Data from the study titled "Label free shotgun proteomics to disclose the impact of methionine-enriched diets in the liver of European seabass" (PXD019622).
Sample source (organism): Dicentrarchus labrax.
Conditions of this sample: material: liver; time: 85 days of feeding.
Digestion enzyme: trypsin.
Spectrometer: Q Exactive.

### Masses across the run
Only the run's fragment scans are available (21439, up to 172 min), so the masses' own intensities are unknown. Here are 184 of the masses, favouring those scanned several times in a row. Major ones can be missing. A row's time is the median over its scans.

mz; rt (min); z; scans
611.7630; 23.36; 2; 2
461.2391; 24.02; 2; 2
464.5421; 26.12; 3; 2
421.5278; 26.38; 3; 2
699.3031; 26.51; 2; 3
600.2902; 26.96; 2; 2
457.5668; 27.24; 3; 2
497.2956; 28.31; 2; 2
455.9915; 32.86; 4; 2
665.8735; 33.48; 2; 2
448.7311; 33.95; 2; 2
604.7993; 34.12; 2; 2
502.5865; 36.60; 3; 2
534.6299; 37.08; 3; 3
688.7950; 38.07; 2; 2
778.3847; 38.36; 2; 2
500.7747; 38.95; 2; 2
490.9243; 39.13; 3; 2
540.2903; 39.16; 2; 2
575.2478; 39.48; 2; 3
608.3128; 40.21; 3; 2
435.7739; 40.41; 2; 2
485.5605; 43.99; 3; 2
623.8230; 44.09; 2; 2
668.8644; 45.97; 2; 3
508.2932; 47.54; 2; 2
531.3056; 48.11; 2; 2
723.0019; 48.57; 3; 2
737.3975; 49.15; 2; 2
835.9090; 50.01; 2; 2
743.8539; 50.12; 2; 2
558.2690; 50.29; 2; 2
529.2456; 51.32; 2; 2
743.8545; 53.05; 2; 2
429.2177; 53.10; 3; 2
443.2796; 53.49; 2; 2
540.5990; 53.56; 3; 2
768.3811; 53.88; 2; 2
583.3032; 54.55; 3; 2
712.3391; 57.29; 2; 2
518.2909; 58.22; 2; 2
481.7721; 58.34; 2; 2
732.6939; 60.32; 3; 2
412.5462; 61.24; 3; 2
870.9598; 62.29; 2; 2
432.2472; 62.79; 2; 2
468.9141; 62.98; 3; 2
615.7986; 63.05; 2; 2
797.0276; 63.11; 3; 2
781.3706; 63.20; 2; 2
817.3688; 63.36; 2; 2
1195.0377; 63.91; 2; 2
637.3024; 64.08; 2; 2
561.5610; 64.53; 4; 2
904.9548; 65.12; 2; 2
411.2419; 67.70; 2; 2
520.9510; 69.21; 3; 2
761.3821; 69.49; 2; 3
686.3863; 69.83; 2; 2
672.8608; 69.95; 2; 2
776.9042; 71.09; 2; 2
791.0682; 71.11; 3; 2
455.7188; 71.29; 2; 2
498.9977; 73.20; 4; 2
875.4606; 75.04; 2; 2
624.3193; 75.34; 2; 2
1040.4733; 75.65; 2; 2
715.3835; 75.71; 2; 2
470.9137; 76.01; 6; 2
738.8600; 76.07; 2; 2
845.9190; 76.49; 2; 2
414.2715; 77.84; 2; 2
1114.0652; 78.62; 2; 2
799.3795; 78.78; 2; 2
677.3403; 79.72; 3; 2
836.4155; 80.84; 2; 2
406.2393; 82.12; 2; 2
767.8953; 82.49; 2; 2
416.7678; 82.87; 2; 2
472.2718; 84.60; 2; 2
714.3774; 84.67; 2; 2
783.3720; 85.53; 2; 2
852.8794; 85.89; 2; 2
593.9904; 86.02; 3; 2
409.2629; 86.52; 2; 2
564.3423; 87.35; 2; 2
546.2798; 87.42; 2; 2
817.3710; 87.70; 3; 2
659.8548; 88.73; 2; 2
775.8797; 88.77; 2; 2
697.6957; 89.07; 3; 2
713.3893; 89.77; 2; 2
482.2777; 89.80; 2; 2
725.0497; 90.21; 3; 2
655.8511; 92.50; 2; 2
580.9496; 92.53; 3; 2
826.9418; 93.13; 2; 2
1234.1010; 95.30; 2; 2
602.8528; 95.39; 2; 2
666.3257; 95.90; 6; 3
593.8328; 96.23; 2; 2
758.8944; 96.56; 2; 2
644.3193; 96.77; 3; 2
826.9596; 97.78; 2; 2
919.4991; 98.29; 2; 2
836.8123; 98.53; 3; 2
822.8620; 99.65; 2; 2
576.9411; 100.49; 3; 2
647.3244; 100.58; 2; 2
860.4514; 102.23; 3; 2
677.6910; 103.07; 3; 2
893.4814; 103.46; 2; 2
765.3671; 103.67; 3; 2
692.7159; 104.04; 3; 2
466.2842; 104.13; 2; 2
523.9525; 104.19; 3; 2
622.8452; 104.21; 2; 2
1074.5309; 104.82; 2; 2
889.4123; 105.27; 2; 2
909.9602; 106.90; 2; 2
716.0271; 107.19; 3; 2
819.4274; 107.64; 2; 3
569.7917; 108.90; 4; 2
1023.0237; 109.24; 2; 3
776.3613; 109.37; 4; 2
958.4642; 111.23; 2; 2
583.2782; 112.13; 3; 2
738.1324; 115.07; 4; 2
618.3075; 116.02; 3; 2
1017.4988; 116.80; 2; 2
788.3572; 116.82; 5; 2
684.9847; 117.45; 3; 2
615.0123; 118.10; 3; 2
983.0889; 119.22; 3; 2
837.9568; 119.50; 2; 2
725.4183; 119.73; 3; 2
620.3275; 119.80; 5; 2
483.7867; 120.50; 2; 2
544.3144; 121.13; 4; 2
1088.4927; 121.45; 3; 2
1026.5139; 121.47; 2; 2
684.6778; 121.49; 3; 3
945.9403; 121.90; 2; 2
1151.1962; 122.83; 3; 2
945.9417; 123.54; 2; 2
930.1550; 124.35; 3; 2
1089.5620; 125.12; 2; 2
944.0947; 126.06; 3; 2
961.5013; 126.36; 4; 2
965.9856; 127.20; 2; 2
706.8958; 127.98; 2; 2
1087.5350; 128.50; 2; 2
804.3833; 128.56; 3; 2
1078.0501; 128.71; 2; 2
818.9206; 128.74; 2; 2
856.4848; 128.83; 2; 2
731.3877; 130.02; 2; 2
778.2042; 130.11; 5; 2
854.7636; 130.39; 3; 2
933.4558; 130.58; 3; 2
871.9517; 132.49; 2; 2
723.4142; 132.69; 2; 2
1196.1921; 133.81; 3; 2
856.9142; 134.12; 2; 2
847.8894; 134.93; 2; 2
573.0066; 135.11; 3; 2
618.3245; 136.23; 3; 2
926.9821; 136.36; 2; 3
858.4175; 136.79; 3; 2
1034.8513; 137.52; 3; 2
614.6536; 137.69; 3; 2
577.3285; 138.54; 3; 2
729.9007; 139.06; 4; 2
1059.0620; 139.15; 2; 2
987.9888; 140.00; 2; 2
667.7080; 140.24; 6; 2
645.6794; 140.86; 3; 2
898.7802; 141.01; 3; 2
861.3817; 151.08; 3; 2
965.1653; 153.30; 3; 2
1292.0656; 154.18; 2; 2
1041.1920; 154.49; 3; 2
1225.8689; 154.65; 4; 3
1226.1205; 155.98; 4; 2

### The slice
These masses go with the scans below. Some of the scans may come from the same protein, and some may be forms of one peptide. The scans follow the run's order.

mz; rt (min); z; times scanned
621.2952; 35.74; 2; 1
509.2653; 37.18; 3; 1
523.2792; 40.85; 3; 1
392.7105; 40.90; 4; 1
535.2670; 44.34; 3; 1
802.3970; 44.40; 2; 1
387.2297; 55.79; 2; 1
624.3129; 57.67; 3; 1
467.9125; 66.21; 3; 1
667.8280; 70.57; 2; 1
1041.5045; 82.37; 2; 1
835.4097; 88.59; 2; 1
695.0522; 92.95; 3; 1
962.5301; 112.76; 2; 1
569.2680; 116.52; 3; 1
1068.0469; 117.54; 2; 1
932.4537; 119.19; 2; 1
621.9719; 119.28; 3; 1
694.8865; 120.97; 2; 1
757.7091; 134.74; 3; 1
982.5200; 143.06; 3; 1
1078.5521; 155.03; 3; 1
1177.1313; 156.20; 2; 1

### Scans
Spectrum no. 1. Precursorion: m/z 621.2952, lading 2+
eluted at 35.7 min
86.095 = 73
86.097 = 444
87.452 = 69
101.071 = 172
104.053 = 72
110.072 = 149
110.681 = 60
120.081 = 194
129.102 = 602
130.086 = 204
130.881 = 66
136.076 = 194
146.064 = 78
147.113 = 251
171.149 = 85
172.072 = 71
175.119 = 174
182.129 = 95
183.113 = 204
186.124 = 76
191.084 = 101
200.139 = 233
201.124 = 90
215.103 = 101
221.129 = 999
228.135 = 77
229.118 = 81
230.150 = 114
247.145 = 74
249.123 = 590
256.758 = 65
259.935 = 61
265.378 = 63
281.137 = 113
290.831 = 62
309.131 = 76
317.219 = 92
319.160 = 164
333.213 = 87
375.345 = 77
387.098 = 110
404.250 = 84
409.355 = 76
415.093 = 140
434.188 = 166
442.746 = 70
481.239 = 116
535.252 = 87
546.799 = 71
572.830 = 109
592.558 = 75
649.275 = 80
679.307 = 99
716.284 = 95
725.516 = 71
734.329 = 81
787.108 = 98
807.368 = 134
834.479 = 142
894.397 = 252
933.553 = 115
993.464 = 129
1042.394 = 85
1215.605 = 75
Candidates: {"TFVSGAC[Carbamidomethyl]DASVK": "99%"}
Fragment matches: [(120.081, "imm(F)"), (129.102, "y1-H2O"), (130.086, "y1-NH3"), (147.113, "y1"), (221.129, "a2"), (249.123, "b2"), (333.213, "y3"), (404.250, "y4"), (679.307, "y6"), (807.368, "y8"), (894.397, "y9"), (993.464, "y10")]
Another precursor seems to contribute: GGGHVAQIYAIR [z=2] - b3 172.072, y1 175.119, b4 309.131, y7 834.479, y8 933.553

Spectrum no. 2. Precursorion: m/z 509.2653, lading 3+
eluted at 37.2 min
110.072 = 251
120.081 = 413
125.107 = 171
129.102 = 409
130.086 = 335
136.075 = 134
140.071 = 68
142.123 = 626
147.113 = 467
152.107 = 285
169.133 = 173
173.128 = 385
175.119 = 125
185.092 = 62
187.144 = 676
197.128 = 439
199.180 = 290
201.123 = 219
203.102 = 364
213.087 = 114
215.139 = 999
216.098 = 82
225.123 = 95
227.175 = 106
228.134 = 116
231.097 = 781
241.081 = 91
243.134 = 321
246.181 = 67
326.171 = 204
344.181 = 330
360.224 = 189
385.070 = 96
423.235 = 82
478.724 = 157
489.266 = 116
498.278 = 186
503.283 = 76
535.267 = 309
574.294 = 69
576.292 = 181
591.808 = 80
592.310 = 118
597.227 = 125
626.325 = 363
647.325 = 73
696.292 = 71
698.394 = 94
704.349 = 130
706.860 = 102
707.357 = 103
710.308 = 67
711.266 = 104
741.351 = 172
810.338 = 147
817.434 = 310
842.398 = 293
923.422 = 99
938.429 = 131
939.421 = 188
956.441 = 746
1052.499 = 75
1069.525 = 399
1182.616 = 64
Candidates: {"LTEIINTDHENVK": "99%"}
Fragment matches: [(110.072, "imm(H)"), (129.102, "y1-H2O"), (130.086, "y1-NH3"), (147.113, "y1"), (187.144, "a2"), (197.128, "b2-H2O"), (199.180, "internal II-CO"), (203.102, "internal TE-CO"), (213.087, "internal TE-H2O"), (215.139, "b2"), (216.098, "internal NT"), (225.123, "internal EI-H2O"), (227.175, "internal II"), (228.134, "internal IN"), (231.097, "internal TE"), (243.134, "internal EI"), (246.181, "y2"), (326.171, "b3-H2O"), (344.181, "b3"), (360.224, "y3"), (478.724, "y8++"), (489.266, "y4"), (535.267, "y9++"), (591.808, "y10++"), (626.325, "y5"), (647.325, "y11-H2O++"), (741.351, "y6"), (842.398, "y7"), (938.429, "y8-H2O"), (939.421, "y8-NH3"), (956.441, "y8"), (1052.499, "y9-NH3"), (1069.525, "y9"), (1182.616, "y10")]

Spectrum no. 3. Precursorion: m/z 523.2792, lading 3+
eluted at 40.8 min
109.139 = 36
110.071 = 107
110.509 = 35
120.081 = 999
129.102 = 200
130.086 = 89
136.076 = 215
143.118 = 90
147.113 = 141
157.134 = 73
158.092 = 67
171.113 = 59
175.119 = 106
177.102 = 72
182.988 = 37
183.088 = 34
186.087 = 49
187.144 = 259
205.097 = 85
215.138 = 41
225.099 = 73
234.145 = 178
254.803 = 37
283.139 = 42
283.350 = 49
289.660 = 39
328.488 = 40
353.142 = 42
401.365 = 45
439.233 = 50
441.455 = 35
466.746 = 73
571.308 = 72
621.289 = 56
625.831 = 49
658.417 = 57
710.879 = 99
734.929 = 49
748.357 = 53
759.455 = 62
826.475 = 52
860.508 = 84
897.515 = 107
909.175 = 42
Candidates: {"FGLESHAHTIQISK": "99%"}
Fragment matches: [(110.071, "imm(H)"), (120.081, "imm(F)"), (129.102, "y1-H2O"), (130.086, "y1-NH3"), (143.118, "internal GL-CO"), (147.113, "y1"), (171.113, "internal GL"), (177.102, "a2"), (187.144, "internal TI-CO"), (205.097, "b2"), (215.138, "internal TI"), (225.099, "internal SH"), (234.145, "y2"), (625.831, "y11++"), (710.879, "y13++"), (826.475, "y7"), (897.515, "y8")]

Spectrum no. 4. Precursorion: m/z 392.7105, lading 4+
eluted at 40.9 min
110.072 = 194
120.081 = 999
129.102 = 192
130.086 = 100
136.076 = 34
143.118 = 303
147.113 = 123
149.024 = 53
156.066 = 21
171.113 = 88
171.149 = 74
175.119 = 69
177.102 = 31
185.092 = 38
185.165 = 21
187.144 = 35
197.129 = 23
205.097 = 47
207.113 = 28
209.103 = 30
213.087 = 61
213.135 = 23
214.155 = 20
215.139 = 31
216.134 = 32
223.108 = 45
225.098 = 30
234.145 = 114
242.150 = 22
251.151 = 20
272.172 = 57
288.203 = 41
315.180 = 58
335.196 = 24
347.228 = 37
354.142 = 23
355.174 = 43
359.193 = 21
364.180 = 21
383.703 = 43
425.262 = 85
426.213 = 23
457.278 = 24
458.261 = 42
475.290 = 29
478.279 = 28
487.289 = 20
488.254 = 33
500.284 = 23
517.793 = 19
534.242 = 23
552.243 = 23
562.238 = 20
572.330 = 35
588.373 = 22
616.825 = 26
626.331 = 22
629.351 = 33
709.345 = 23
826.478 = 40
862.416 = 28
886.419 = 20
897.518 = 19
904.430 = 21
The same neutral mass as scan 3, at another charge and at about the same time. Shared peaks include scan 3's b2, y1, y2, y7 and y8.
Candidates: {"FGLESHAHTIQISK": "99%"}
Fragment matches: [(110.072, "imm(H)"), (120.081, "imm(F)"), (129.102, "y1-H2O"), (130.086, "y1-NH3"), (143.118, "internal GL-CO"), (147.113, "y1"), (171.113, "internal GL"), (177.102, "a2"), (187.144, "internal TI-CO"), (197.129, "internal TI-H2O"), (205.097, "b2"), (209.103, "internal HA"), (214.155, "internal IQ-CO"), (215.139, "internal TI"), (216.134, "y2-H2O"), (225.098, "internal SH"), (234.145, "y2"), (242.150, "internal IQ"), (347.228, "y3"), (354.142, "internal ESH"), (457.278, "y4-H2O"), (458.261, "y4-NH3"), (475.290, "y4"), (517.793, "y9++"), (588.373, "y5"), (616.825, "y11-H2O++"), (826.478, "y7"), (897.518, "y8")]

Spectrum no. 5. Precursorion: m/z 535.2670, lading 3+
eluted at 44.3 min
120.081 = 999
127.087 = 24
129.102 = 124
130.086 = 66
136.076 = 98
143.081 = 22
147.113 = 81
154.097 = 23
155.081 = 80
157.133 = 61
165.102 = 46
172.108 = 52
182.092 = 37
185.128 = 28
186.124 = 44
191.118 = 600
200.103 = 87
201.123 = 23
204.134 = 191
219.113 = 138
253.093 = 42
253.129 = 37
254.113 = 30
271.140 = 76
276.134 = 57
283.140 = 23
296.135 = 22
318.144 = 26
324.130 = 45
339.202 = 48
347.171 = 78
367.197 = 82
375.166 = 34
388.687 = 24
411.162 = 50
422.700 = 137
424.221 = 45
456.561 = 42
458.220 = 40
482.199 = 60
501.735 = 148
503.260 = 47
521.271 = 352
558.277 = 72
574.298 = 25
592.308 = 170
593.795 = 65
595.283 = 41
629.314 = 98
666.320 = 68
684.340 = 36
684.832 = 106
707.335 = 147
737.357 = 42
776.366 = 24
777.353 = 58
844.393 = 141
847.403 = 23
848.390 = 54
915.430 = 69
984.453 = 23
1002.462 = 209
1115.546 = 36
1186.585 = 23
Candidates: {"AFQAAISAHDAPGYGK": "99%"}
Fragment matches: [(120.081, "imm(F)"), (127.087, "internal PG-CO"), (129.102, "y1-H2O"), (130.086, "y1-NH3"), (136.076, "imm(Y)"), (143.081, "internal AA"), (147.113, "y1"), (155.081, "internal PG"), (157.133, "internal AI-CO"), (172.108, "internal QA-CO"), (185.128, "internal AI"), (186.124, "y2-H2O"), (191.118, "a2"), (200.103, "internal QA"), (201.123, "internal IS"), (204.134, "y2"), (219.113, "b2"), (253.093, "internal HD"), (271.140, "internal QAA"), (276.134, "internal FQ"), (296.135, "internal SAH"), (318.144, "internal PGY"), (324.130, "internal AHD"), (347.171, "b3"), (367.197, "y3"), (375.166, "internal PGYG"), (411.162, "internal SAHD"), (422.700, "y8++"), (424.221, "y4"), (458.220, "y9++"), (501.735, "y10++"), (521.271, "y5"), (558.277, "y11++"), (592.308, "y6"), (593.795, "y12++"), (629.314, "y13++"), (684.340, "y14-H2O++"), (684.832, "y14-NH3++"), (707.335, "y7"), (844.393, "y8"), (915.430, "y9"), (984.453, "y10-H2O"), (1002.462, "y10"), (1115.546, "y11"), (1186.585, "y12")]

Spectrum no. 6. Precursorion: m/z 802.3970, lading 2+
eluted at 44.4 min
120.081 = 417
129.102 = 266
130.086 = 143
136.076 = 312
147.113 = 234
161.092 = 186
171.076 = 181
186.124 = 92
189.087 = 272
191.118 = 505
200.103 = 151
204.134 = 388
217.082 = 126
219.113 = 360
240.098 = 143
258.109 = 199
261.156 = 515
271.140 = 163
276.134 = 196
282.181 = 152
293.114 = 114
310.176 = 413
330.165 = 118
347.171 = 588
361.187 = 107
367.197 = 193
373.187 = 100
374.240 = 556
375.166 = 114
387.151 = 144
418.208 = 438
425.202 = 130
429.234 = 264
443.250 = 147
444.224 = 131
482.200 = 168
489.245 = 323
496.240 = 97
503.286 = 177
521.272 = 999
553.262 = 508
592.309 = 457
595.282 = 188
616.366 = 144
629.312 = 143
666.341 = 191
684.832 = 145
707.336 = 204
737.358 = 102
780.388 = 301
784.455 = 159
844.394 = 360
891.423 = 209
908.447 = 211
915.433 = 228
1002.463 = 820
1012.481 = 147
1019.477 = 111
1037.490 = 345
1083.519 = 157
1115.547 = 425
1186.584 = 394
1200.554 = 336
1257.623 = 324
Same neutral mass as scan 5, in a different charge state and at about the same time. Recurring here: that scan's y6, y7, y8, y9, y10, y11, y12 and y13++.
Candidates: {"AFQAAISAHDAPGYGK": "99%"}
Fragment matches: [(120.081, "imm(F)"), (129.102, "y1-H2O"), (130.086, "y1-NH3"), (136.076, "imm(Y)"), (147.113, "y1"), (186.124, "y2-H2O"), (191.118, "a2"), (200.103, "internal QA"), (204.134, "y2"), (219.113, "b2"), (271.140, "internal QAA"), (276.134, "internal FQ"), (347.171, "b3"), (367.197, "y3"), (375.166, "internal PGYG"), (418.208, "b4"), (489.245, "b5"), (521.272, "y5"), (592.309, "y6"), (629.312, "y13++"), (684.832, "y14-NH3++"), (707.336, "y7"), (844.394, "y8"), (915.433, "y9"), (1002.463, "y10"), (1012.481, "b10"), (1083.519, "b11"), (1115.547, "y11"), (1186.584, "y12"), (1257.623, "y13")]
Another precursor seems to contribute: TSSEYEQNLGADYK [z=2] - b2 189.087, y2 310.176, y3 425.202, y4 496.240, y5 553.262, y6 666.341, y7 780.388, y8 908.447, y9 1037.490, y10 1200.554

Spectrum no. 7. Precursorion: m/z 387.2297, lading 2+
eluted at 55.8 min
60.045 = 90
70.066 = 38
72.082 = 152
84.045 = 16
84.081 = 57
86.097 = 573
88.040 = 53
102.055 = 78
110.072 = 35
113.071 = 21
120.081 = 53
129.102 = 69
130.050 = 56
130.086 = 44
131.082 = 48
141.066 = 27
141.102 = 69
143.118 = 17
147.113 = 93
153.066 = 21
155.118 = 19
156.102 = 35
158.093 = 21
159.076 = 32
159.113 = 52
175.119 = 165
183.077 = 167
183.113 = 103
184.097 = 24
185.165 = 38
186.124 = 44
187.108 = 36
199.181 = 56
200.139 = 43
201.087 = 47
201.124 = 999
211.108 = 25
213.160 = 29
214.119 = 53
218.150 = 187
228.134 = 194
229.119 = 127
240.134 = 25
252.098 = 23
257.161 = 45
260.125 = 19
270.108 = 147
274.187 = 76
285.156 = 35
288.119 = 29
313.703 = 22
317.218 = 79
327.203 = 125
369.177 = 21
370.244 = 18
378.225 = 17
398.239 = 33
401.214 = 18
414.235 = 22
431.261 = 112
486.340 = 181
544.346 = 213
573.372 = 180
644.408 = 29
Candidates: {"[Acetyl]-SASVIVR": "99%"}
Fragment matches: [(60.045, "imm(S)"), (72.082, "imm(V)"), (86.097, "imm(L/I)"), (102.055, "a1"), (130.050, "b1"), (158.093, "y1-NH3"), (175.119, "y1"), (183.077, "b2-H2O"), (201.087, "b2"), (257.161, "y2-NH3"), (260.125, "a3"), (270.108, "b3-H2O"), (274.187, "y2"), (288.119, "b3"), (313.703, "y6-H2O++"), (369.177, "b4-H2O"), (370.244, "y3-NH3"), (378.225, "precursor-H2O++"), (486.340, "y4"), (573.372, "y5"), (644.408, "y6")]

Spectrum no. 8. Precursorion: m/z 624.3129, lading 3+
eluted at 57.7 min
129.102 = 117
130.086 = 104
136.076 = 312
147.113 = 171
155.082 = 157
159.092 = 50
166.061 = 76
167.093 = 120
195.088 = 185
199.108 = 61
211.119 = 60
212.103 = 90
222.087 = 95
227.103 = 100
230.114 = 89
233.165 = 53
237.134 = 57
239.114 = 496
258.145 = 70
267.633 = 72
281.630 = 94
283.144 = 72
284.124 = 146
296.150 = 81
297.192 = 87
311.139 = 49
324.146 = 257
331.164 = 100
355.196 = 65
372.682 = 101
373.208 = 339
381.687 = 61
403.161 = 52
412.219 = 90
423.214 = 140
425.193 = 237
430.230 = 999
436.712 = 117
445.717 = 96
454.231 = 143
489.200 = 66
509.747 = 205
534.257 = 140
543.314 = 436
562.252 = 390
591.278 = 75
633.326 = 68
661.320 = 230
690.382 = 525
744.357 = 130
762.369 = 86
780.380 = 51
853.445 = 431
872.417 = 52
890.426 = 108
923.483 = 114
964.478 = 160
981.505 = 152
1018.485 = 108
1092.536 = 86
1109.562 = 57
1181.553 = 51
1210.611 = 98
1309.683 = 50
Candidates: {"THWHVTQQYFIGPEK": "99%"}
Fragment matches: [(129.102, "y1-H2O"), (130.086, "y1-NH3"), (136.076, "imm(Y)"), (147.113, "y1"), (155.082, "internal GP"), (159.092, "imm(W)"), (199.108, "internal PE-CO"), (211.119, "a2"), (212.103, "internal TQ-H2O"), (227.103, "internal PE"), (230.114, "internal TQ"), (237.134, "internal HV"), (239.114, "b2"), (258.145, "y2-H2O"), (281.630, "b4++"), (283.144, "internal YF-CO"), (284.124, "internal GPE"), (296.150, "internal HW-CO"), (311.139, "internal YF"), (324.146, "internal HW"), (331.164, "b5++"), (355.196, "y3-H2O"), (372.682, "b6-H2O++"), (373.208, "y3"), (381.687, "b6++"), (412.219, "y4-H2O"), (423.214, "internal WHV"), (425.193, "b3"), (430.230, "y4"), (436.712, "b7-H2O++"), (445.717, "b7++"), (509.747, "b8++"), (534.257, "a4"), (543.314, "y5"), (562.252, "b4"), (591.278, "b9++"), (633.326, "a5"), (661.320, "b5"), (690.382, "y6"), (744.357, "b6-H2O"), (762.369, "b6"), (853.445, "y7"), (872.417, "b7-H2O"), (890.426, "b7"), (964.478, "y8-NH3"), (981.505, "y8"), (1018.485, "b8"), (1092.536, "y9-NH3"), (1109.562, "y9"), (1181.553, "b9"), (1210.611, "y10"), (1309.683, "y11")]

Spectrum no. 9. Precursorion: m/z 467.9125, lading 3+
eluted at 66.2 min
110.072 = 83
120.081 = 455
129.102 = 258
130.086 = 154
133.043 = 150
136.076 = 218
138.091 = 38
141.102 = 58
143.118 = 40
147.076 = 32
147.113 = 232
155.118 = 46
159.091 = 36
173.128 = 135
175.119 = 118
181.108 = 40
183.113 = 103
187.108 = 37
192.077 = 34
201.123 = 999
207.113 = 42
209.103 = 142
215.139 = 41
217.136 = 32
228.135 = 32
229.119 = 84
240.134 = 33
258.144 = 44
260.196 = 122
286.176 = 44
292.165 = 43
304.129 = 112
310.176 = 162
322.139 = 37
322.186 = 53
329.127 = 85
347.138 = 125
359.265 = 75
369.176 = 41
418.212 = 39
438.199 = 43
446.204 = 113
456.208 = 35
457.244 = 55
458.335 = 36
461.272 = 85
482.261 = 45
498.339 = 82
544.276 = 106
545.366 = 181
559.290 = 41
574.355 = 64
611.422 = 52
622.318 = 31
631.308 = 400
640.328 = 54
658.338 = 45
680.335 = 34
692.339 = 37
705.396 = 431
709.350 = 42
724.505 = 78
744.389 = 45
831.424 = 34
Candidates: {"EKELASISSFYK": "99%"}
Fragment matches: [(120.081, "imm(F)"), (129.102, "y1-H2O"), (130.086, "y1-NH3"), (136.076, "imm(Y)"), (147.076, "y2-NH3++"), (147.113, "y1"), (240.134, "b2-H2O"), (258.144, "b2"), (292.165, "y2-H2O"), (304.129, "internal SSF-H2O"), (310.176, "y2"), (322.139, "internal SSF"), (369.176, "b3-H2O"), (457.244, "y3"), (482.261, "b4-H2O"), (544.276, "y4"), (631.308, "y5"), (640.328, "b6-H2O"), (658.338, "b6"), (744.389, "y6"), (831.424, "y7")]
Another precursor seems to contribute: DLC[Carbamidomethyl]SVVIK [z=2] - b2 229.119, y2 260.196, y3 359.265, y4 458.335, y5 545.366, y6 705.396

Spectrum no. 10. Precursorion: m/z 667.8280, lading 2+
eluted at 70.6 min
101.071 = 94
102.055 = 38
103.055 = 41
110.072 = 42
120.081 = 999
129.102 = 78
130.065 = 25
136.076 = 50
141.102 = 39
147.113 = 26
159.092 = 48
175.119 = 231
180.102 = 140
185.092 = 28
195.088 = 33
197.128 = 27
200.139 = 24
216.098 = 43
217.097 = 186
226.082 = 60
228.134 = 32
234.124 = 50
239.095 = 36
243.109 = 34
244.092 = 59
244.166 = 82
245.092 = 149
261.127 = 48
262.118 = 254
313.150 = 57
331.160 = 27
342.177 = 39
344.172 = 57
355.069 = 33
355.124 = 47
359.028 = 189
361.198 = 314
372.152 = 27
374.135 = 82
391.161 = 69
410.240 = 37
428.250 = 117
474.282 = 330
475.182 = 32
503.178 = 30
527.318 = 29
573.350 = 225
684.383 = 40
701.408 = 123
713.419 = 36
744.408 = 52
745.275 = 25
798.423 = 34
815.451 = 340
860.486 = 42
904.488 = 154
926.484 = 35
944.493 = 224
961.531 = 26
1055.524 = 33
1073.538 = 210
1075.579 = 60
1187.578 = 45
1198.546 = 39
Candidates: {"FNEENQVIWR": "99%"}
Fragment matches: [(101.071, "imm(Q)"), (102.055, "imm(E)"), (120.081, "imm(F)"), (159.092, "imm(W)"), (175.119, "y1"), (200.139, "internal QV-CO"), (216.098, "internal NE-CO"), (226.082, "internal NE-H2O"), (228.134, "internal QV"), (234.124, "a2"), (243.109, "internal NQ"), (244.092, "internal NE"), (245.092, "b2-NH3"), (262.118, "b2"), (342.177, "internal NQV"), (344.172, "y2-NH3"), (361.198, "y2"), (372.152, "internal ENQ"), (374.135, "b3-NH3"), (391.161, "b3"), (474.282, "y3"), (503.178, "b4-NH3"), (573.350, "y4"), (684.383, "y5-NH3"), (701.408, "y5"), (745.275, "b6-NH3"), (798.423, "y6-NH3"), (815.451, "y6"), (926.484, "y7-H2O"), (944.493, "y7"), (1055.524, "y8-H2O"), (1073.538, "y8"), (1187.578, "y9")]
Another precursor seems to contribute: IM[Oxidation]NTFSVVPSPK [z=2] - y1 147.113, y2 244.166, b2 261.127, y4 428.250, y5 527.318, y7 713.419, y8 860.486, y9 961.531, y10 1075.579

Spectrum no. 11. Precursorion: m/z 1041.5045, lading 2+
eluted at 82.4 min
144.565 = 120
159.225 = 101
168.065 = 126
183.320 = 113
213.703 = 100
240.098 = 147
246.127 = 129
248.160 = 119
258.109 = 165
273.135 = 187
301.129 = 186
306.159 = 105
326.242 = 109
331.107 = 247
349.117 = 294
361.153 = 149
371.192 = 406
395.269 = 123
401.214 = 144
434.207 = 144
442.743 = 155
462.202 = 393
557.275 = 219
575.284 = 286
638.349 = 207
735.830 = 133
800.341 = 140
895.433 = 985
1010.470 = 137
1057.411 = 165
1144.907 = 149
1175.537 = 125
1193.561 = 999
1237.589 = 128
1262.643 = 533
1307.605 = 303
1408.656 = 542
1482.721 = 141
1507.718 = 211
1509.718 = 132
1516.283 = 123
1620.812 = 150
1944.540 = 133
Candidates: {"TSC[Carbamidomethyl]IIVTNPSNPC[Carbamidomethyl]GSVFTK": "99%"}
Fragment matches: [(248.160, "y2"), (326.242, "internal IIV"), (331.107, "b3-H2O"), (349.117, "b3"), (361.153, "internal SC[Carbamidomethyl]I"), (434.207, "a4"), (462.202, "b4"), (557.275, "b5-H2O"), (575.284, "b5"), (638.349, "y6"), (895.433, "y8"), (1193.561, "y11"), (1307.605, "y12"), (1408.656, "y13"), (1507.718, "y14"), (1620.812, "y15")]

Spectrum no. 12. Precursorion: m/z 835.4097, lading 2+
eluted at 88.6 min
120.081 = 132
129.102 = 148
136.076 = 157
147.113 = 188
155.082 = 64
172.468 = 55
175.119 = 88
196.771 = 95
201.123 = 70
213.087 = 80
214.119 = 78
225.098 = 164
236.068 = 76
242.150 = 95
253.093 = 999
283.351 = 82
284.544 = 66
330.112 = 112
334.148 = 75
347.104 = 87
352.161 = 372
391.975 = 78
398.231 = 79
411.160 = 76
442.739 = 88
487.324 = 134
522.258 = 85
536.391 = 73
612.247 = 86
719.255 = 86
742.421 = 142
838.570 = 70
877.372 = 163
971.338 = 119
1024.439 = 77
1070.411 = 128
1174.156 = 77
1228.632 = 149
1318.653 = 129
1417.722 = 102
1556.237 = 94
Candidates: {"DHVMEDEDVIQLVK": "99%"}
Fragment matches: [(129.102, "y1-H2O"), (147.113, "y1"), (225.098, "a2"), (242.150, "internal IQ"), (253.093, "b2"), (334.148, "b3-H2O"), (352.161, "b3"), (487.324, "y4"), (612.247, "b5"), (971.338, "b8"), (1070.411, "b9"), (1318.653, "y11"), (1417.722, "y12")]

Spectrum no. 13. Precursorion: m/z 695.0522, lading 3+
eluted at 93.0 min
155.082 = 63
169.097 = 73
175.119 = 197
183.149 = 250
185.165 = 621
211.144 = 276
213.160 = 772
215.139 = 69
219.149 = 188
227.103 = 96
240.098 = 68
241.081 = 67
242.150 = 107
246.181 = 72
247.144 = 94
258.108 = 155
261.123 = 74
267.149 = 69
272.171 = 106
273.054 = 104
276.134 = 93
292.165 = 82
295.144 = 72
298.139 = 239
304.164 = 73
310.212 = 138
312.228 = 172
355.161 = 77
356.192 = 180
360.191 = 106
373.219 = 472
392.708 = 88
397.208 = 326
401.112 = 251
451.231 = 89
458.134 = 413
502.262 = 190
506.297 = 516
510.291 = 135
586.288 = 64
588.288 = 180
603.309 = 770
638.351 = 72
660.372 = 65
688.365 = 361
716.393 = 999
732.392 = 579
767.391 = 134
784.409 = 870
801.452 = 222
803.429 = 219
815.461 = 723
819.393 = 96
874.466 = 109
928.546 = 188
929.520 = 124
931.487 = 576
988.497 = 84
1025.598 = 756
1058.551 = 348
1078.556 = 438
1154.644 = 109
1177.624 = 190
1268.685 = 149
Candidates: {"KYPAEVIQEPLVLTEPTR": "99%"}
Fragment matches: [(169.097, "internal PA"), (175.119, "y1"), (183.149, "internal PL-CO"), (185.165, "internal VI-CO"), (211.144, "internal PL"), (213.160, "internal VI"), (215.139, "internal LT"), (227.103, "internal EP"), (240.098, "internal QE-H2O"), (242.150, "internal IQ"), (258.108, "internal QE"), (261.123, "internal YP"), (292.165, "b2"), (298.139, "internal PAE"), (310.212, "internal PLV"), (355.161, "internal QEP"), (356.192, "y3-NH3"), (373.219, "y3"), (397.208, "internal PAEV"), (502.262, "y4"), (510.291, "internal PAEVI"), (586.288, "y5-NH3"), (603.309, "y5"), (638.351, "internal PAEVIQ"), (660.372, "a6"), (688.365, "b6"), (716.393, "y6"), (801.452, "b7"), (815.461, "y7"), (928.546, "y8"), (1025.598, "y9"), (1058.551, "b9"), (1154.644, "y10"), (1268.685, "b11")]

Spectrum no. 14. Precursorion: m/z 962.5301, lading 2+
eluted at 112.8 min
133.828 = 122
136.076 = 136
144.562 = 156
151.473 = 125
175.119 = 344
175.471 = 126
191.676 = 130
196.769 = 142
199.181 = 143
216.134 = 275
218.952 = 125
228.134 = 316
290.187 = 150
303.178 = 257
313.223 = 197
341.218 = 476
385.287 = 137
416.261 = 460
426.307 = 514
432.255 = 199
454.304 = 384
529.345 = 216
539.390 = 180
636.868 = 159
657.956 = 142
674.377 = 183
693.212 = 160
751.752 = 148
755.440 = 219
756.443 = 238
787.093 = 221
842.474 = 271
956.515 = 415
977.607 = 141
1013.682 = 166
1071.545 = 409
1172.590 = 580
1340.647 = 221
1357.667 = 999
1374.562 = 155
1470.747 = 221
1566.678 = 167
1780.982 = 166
Candidates: {"LLGGLLGQTDNSPEIIQR": "50%", "LLGGLLGQTDNSPEILQR": "50%"}
Mass alone cannot separate the I and L versions.
Fragment matches (first sequence): [(175.119, "y1"), (199.181, "a2"), (228.134, "internal LGG"), (303.178, "y2"), (313.223, "a4"), (341.218, "b4"), (416.261, "y3"), (426.307, "a5"), (454.304, "b5"), (529.345, "y4"), (755.440, "y6"), (842.474, "y7"), (956.515, "y8"), (1071.545, "y9"), (1172.590, "y10"), (1340.647, "y12-NH3"), (1357.667, "y12"), (1470.747, "y13")]

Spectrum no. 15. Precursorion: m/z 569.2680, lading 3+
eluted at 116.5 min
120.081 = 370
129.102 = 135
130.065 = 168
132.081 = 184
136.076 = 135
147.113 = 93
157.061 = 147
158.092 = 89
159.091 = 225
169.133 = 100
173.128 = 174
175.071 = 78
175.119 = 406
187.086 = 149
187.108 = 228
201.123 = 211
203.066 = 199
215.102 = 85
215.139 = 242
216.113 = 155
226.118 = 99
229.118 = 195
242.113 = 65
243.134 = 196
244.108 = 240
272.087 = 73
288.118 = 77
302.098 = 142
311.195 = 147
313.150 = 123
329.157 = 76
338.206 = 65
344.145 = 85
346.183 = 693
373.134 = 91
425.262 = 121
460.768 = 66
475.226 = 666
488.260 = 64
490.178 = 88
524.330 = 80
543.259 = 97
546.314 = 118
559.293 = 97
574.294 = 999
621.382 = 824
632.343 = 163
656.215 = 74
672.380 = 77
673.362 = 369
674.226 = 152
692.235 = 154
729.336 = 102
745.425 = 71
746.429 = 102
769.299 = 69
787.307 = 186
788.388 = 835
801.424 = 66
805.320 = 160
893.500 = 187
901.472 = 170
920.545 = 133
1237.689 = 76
Candidates: {"SDSTADDLIDVVEGNR": "99%"}
Fragment matches: [(158.092, "y1-NH3"), (175.071, "a2"), (175.119, "y1"), (187.108, "internal DV-CO"), (201.123, "internal DL-CO"), (203.066, "b2"), (215.102, "internal DV"), (229.118, "internal DL"), (272.087, "b3-H2O"), (288.118, "internal TAD"), (302.098, "internal ADD"), (329.157, "y3-NH3"), (344.145, "internal DDL"), (346.183, "y3"), (373.134, "b4-H2O"), (475.226, "y4"), (574.294, "y5"), (673.362, "y6"), (674.226, "b7-H2O"), (692.235, "b7"), (787.307, "b8-H2O"), (788.388, "y7"), (805.320, "b8"), (901.472, "y8")]
Another precursor seems to contribute: LEPQSMVWLPVLHR [z=3] - b2 243.134, y3 425.262, y4 524.330, y5 621.382, y7 920.545, y10 1237.689

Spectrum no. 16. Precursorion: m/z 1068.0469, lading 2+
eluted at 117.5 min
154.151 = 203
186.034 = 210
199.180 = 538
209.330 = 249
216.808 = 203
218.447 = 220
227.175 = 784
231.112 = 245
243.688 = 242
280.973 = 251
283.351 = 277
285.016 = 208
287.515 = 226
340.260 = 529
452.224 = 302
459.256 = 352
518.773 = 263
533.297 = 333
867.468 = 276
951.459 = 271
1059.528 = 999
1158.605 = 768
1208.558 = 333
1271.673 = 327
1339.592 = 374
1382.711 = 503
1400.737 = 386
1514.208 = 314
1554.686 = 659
Candidates: {"LLLLQSQMEQLQEENYR": "90%"}
Fragment matches: [(199.180, "a2"), (227.175, "b2"), (340.260, "b3"), (452.224, "y3"), (951.459, "y7"), (1059.528, "precursor-NH3++"), (1208.558, "y9"), (1339.592, "y10"), (1554.686, "y12")]

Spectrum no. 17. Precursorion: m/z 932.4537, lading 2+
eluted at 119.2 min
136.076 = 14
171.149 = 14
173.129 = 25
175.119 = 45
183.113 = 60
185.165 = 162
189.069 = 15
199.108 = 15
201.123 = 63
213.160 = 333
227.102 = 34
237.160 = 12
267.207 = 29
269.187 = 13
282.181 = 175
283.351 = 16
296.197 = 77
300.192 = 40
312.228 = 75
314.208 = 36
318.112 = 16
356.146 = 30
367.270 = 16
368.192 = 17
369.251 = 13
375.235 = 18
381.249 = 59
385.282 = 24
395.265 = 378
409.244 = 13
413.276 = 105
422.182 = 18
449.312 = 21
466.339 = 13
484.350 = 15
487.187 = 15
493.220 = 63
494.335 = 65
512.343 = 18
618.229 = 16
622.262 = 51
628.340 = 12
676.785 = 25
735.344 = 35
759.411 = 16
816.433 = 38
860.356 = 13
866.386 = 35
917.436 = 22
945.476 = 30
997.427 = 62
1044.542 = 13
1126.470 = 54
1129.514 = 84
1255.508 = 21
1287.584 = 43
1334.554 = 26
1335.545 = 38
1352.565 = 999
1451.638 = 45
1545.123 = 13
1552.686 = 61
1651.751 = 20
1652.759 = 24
Candidates: {"IVVTVPEEMMLEAC[Carbamidomethyl]SR": "99%"}
Fragment matches: [(173.129, "internal VT-CO"), (175.119, "y1"), (183.113, "internal VT-H2O"), (185.165, "a2"), (199.108, "internal PE-CO"), (201.123, "internal VT"), (213.160, "b2"), (227.102, "internal PE"), (282.181, "internal VVT-H2O"), (300.192, "internal VVT"), (312.228, "b3"), (356.146, "internal PEE"), (385.282, "a4"), (395.265, "b4-H2O"), (413.276, "b4"), (422.182, "y3"), (484.350, "a5"), (487.187, "internal PEEM"), (493.220, "y4"), (494.335, "b5-H2O"), (512.343, "b5"), (618.229, "internal PEEMM"), (622.262, "y5"), (676.785, "y11++"), (735.344, "y6"), (866.386, "y7"), (997.427, "y8"), (1126.470, "y9"), (1255.508, "y10"), (1334.554, "y11-H2O"), (1335.545, "y11-NH3"), (1352.565, "y11"), (1451.638, "y12"), (1552.686, "y13"), (1651.751, "y14"), (1652.759, "y14 M+1")]

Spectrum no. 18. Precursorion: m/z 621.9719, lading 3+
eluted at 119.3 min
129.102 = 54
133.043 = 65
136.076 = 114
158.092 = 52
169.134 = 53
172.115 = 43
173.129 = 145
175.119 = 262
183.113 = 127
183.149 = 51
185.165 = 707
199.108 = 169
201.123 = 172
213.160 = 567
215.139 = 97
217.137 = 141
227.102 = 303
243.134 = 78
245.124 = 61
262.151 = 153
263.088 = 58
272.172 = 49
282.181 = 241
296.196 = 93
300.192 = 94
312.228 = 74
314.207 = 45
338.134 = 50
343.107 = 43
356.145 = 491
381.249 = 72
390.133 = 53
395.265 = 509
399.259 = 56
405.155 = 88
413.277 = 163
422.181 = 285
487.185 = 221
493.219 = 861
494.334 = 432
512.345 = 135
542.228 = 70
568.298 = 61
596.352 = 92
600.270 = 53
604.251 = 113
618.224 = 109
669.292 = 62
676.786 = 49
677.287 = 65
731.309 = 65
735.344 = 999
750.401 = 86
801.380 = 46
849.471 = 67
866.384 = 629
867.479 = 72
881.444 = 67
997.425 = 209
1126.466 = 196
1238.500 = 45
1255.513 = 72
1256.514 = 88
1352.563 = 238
The same neutral mass as scan 17, in a different charge state and at about the same time. Shared peaks include that scan's y4, y6, y7, y8, y9, y10, y11 and y11++.
Candidates: {"IVVTVPEEMMLEAC[Carbamidomethyl]SR": "99%"}
Fragment matches: [(133.043, "imm(C(cam))"), (158.092, "y1-NH3"), (173.129, "internal VT-CO"), (175.119, "y1"), (183.113, "internal VT-H2O"), (185.165, "a2"), (199.108, "internal PE-CO"), (201.123, "internal VT"), (213.160, "b2"), (215.139, "internal LE-CO"), (227.102, "internal PE"), (243.134, "internal LE"), (245.124, "y2-NH3"), (262.151, "y2"), (263.088, "internal MM"), (282.181, "internal VVT-H2O"), (300.192, "internal VVT"), (312.228, "b3"), (338.134, "internal PEE-H2O"), (356.145, "internal PEE"), (390.133, "internal EEM"), (395.265, "b4-H2O"), (399.259, "internal VVTV"), (405.155, "y3-NH3"), (413.277, "b4"), (422.181, "y3"), (487.185, "internal PEEM"), (493.219, "y4"), (494.334, "b5-H2O"), (512.345, "b5"), (604.251, "y5-H2O"), (618.224, "internal PEEMM"), (676.786, "y11++"), (677.287, "y11++ M+1"), (731.309, "internal PEEMML"), (735.344, "y6"), (849.471, "b8-H2O"), (866.384, "y7"), (867.479, "b8"), (997.425, "y8"), (1126.466, "y9"), (1255.513, "y10"), (1256.514, "y10 M+1"), (1352.563, "y11")]

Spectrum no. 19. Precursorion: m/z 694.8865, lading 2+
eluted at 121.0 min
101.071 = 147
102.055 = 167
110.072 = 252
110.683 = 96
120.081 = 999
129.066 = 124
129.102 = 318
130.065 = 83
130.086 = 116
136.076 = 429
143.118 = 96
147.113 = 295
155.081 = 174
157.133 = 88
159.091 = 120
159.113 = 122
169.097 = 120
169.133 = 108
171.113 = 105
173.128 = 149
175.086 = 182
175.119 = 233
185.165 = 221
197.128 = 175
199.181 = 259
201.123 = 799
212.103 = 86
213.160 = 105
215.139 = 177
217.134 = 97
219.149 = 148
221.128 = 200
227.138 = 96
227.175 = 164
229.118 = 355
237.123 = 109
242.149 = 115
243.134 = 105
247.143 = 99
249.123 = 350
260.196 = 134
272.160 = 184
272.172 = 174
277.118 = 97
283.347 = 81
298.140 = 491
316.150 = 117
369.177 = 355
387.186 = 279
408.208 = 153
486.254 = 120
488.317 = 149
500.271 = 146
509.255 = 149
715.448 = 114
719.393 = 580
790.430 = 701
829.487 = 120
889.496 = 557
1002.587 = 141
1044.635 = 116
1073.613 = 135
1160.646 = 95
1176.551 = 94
Candidates: {"DLSALVAPLTSSSK": "99%"}
Fragment matches: [(129.102, "y1-H2O"), (130.086, "y1-NH3"), (143.118, "internal VA-CO"), (147.113, "y1"), (169.097, "internal AP"), (171.113, "internal VA"), (185.165, "internal LV-CO"), (197.128, "internal LT-H2O"), (201.123, "a2"), (213.160, "internal LV"), (215.139, "internal LT"), (229.118, "b2"), (272.160, "internal LSA"), (298.140, "b3-H2O"), (316.150, "b3"), (369.177, "b4-H2O"), (387.186, "b4"), (408.208, "y4"), (486.254, "internal PLTSS"), (500.271, "b5"), (509.255, "y5"), (719.393, "y7"), (790.430, "y8"), (889.496, "y9"), (1002.587, "y10"), (1073.613, "y11"), (1160.646, "y12")]

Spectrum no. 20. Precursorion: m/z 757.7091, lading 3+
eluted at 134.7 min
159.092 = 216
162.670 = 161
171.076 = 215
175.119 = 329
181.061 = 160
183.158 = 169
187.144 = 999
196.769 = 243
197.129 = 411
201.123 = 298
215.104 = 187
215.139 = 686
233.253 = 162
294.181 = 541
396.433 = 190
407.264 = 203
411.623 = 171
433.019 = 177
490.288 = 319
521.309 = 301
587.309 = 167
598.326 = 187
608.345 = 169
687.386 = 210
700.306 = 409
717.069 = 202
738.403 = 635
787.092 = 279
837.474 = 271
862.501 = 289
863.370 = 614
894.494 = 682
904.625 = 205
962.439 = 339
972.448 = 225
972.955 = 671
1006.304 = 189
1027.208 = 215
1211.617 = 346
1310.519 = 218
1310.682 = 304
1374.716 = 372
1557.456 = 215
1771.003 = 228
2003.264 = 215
Candidates: {"ITIC[Carbamidomethyl]GDTHGQYYDLLNIFK": "90%"}
Fragment matches: [(187.144, "a2"), (197.129, "b2-H2O"), (215.139, "b2"), (294.181, "y2"), (407.264, "y3"), (521.309, "y4"), (862.501, "y7"), (972.448, "y16++")]
Another precursor seems to contribute: WGEAGAQYVVESTGVFTTIEK [z=3] - y4 490.288, b7 700.306, y6 738.403, y7 837.474, b8 863.370, y8 894.494, b9 962.439, y11 1211.617, y12 1310.682

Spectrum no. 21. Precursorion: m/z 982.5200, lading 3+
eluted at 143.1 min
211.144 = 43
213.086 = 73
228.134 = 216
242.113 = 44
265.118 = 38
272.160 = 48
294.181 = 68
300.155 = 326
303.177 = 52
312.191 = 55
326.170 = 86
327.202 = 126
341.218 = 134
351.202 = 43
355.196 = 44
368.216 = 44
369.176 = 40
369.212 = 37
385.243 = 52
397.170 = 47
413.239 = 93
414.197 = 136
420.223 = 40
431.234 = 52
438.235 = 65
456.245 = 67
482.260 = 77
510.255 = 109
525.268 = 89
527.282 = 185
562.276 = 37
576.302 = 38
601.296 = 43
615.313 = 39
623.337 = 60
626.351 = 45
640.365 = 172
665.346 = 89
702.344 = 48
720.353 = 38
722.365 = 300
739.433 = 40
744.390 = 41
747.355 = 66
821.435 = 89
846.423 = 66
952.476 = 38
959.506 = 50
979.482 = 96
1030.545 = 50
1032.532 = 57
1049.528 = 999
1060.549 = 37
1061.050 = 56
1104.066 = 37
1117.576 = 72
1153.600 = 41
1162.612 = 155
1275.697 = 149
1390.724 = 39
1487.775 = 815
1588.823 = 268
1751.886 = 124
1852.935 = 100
Candidates: {"ADIINIVSGPITYTPDLLPMVGPHQGAR": "99%"}
Fragment matches: [(211.144, "internal PI"), (213.086, "internal PD"), (228.134, "internal IN"), (242.113, "internal SGP"), (265.118, "internal TY"), (272.160, "a3"), (294.181, "internal PIT-H2O"), (300.155, "b3"), (303.177, "y3"), (312.191, "internal PIT"), (326.170, "internal PDL"), (327.202, "internal NIV"), (341.218, "internal IIN"), (355.196, "internal SGPI"), (369.212, "internal GPIT"), (385.243, "a4"), (413.239, "b4"), (431.234, "y4"), (456.245, "internal DIIN"), (510.255, "b5-NH3"), (525.268, "y10++"), (527.282, "b5"), (576.302, "internal PITYT"), (623.337, "b6-NH3"), (640.365, "b6"), (665.346, "y6"), (722.365, "y7"), (739.433, "b7"), (744.390, "y14++"), (821.435, "y8"), (952.476, "y9"), (1049.528, "y10"), (1060.549, "y20++"), (1061.050, "y20++ M+1"), (1104.066, "y21++"), (1153.600, "y22++"), (1162.612, "y11"), (1275.697, "y12"), (1390.724, "y13"), (1487.775, "y14"), (1588.823, "y15"), (1751.886, "y16"), (1852.935, "y17")]

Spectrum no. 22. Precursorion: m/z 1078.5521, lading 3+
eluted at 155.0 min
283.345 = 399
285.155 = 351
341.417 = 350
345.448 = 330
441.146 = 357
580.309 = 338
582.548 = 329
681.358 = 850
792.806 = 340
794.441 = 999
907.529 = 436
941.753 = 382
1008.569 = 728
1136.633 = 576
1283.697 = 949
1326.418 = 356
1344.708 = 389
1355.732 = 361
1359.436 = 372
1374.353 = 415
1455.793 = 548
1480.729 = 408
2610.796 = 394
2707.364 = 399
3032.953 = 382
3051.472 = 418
Candidates: {"NGLSFLETSALDSTNVETAFQTILTEIYR": "90%"}
Fragment matches: [(285.155, "b3"), (580.309, "y4"), (681.358, "y5"), (794.441, "y6"), (907.529, "y7"), (1008.569, "y8"), (1136.633, "y9"), (1283.697, "y10"), (1455.793, "y12")]

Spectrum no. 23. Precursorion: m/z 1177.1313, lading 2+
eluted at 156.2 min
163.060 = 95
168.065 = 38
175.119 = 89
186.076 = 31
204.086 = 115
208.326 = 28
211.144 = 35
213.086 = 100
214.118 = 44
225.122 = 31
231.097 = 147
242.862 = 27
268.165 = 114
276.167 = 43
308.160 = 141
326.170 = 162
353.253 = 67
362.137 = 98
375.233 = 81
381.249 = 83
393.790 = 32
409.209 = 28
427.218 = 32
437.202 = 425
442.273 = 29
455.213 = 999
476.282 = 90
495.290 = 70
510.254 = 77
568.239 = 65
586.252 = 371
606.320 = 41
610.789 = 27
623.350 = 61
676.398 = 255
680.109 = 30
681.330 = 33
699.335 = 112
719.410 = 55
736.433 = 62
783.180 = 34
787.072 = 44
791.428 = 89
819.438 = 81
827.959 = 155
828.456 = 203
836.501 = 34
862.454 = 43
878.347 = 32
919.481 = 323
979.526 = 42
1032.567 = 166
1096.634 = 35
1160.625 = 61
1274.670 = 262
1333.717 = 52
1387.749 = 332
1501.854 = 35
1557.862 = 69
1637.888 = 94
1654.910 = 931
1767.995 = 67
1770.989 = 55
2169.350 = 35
Candidates: {"[Gln->pyro-Glu]-QLTEMLPGILNQLGADSLTSLR": "99%"}
Fragment matches: [(175.119, "y1"), (211.144, "internal LP"), (213.086, "internal TE-H2O"), (225.122, "b2"), (231.097, "internal TE"), (268.165, "internal LPG"), (308.160, "b3-H2O"), (326.170, "b3"), (362.137, "internal TEM"), (375.233, "y3"), (381.249, "internal LPGI"), (427.218, "a4"), (437.202, "b4-H2O"), (455.213, "b4"), (476.282, "y4"), (495.290, "internal PGILN"), (568.239, "b5-H2O"), (586.252, "b5"), (623.350, "internal PGILNQ"), (676.398, "y6"), (681.330, "b6-H2O"), (699.335, "b6"), (791.428, "y7"), (819.438, "y16-NH3++"), (827.959, "y16++"), (828.456, "y16++ M+1"), (862.454, "y8"), (919.481, "y9"), (1032.567, "y10"), (1160.625, "y11"), (1274.670, "y12"), (1387.749, "y13"), (1557.862, "y15"), (1637.888, "y16-NH3"), (1654.910, "y16"), (1767.995, "y17")]

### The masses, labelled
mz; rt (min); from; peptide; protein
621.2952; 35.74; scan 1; TFVSGAC[Carbamidomethyl]DASVK; a variant or close relative of gnb1b
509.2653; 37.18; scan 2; LTEIINTDHENVK; Glycerol-3-phosphate dehydrogenase [NAD(+)] (A0A8C4IJD5)
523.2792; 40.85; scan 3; FGLESHAHTIQISK; abcf1
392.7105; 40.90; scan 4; FGLESHAHTIQISK; abcf1
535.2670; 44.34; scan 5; AFQAAISAHDAPGYGK; NIPSNAP3B
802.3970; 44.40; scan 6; AFQAAISAHDAPGYGK; NIPSNAP3B
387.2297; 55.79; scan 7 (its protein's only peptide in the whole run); [Acetyl]-SASVIVR; tmem256 (rests on one peptide)
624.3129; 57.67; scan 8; THWHVTQQYFIGPEK; dmgdh
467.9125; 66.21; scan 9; EKELASISSFYK; Coiled-coil-helix-coiled-coil-helix domain containing 6b (A0A8C4DQD6)
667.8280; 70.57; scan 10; FNEENQVIWR; Acyl-coenzyme A thioesterase 4 (A0A8C4ESF6)
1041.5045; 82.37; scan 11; TSC[Carbamidomethyl]IIVTNPSNPC[Carbamidomethyl]GSVFTK; tat
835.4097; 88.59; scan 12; DHVMEDEDVIQLVK; drg1
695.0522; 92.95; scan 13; KYPAEVIQEPLVLTEPTR; dmgdh
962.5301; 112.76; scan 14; LLGGLLGQTDNSPEIIQR (I or L uncertain); NACHT, LRR and PYD domains-containing protein 12 (A0A8C4HEG7)
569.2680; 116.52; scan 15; SDSTADDLIDVVEGNR; drg1
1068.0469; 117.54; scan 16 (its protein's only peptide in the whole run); LLLLQSQMEQLQEENYR; HOOK2 (rests on one peptide)
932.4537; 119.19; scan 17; IVVTVPEEMMLEAC[Carbamidomethyl]SR; tat
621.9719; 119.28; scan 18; IVVTVPEEMMLEAC[Carbamidomethyl]SR; tat
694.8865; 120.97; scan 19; DLSALVAPLTSSSK; cwf19l1
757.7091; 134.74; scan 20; ITIC[Carbamidomethyl]GDTHGQYYDLLNIFK; ppp5c
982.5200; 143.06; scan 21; ADIINIVSGPITYTPDLLPMVGPHQGAR; dmgdh
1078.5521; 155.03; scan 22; NGLSFLETSALDSTNVETAFQTILTEIYR; small monomeric GTPase (A0A8P4G7P1)
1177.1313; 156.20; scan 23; [Gln->pyro-Glu]-QLTEMLPGILNQLGADSLTSLR; Transcription factor BTF3 (A0A8C4F4N3)

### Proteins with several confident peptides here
- Scans 8, 13 and 21: 3 peptides of Dimethylglycine dehydrogenase, mitochondrial (dmgdh, A0A8C4DC00). These scans cover residues 159-173, 367-394 and 842-859 of its 870 residues.
- Scans 11, 17 and 18: 2 peptides of Tyrosine aminotransferase (tat, A0A8P4G758). These scans cover residues 230-248 and 439-454 of its 475 residues.
- Scans 12 and 15: 2 peptides of Developmentally-regulated GTP-binding protein 1 (drg1, A0A8C4H4C9). These scans cover residues 222-237 and 352-365 of its 366 residues.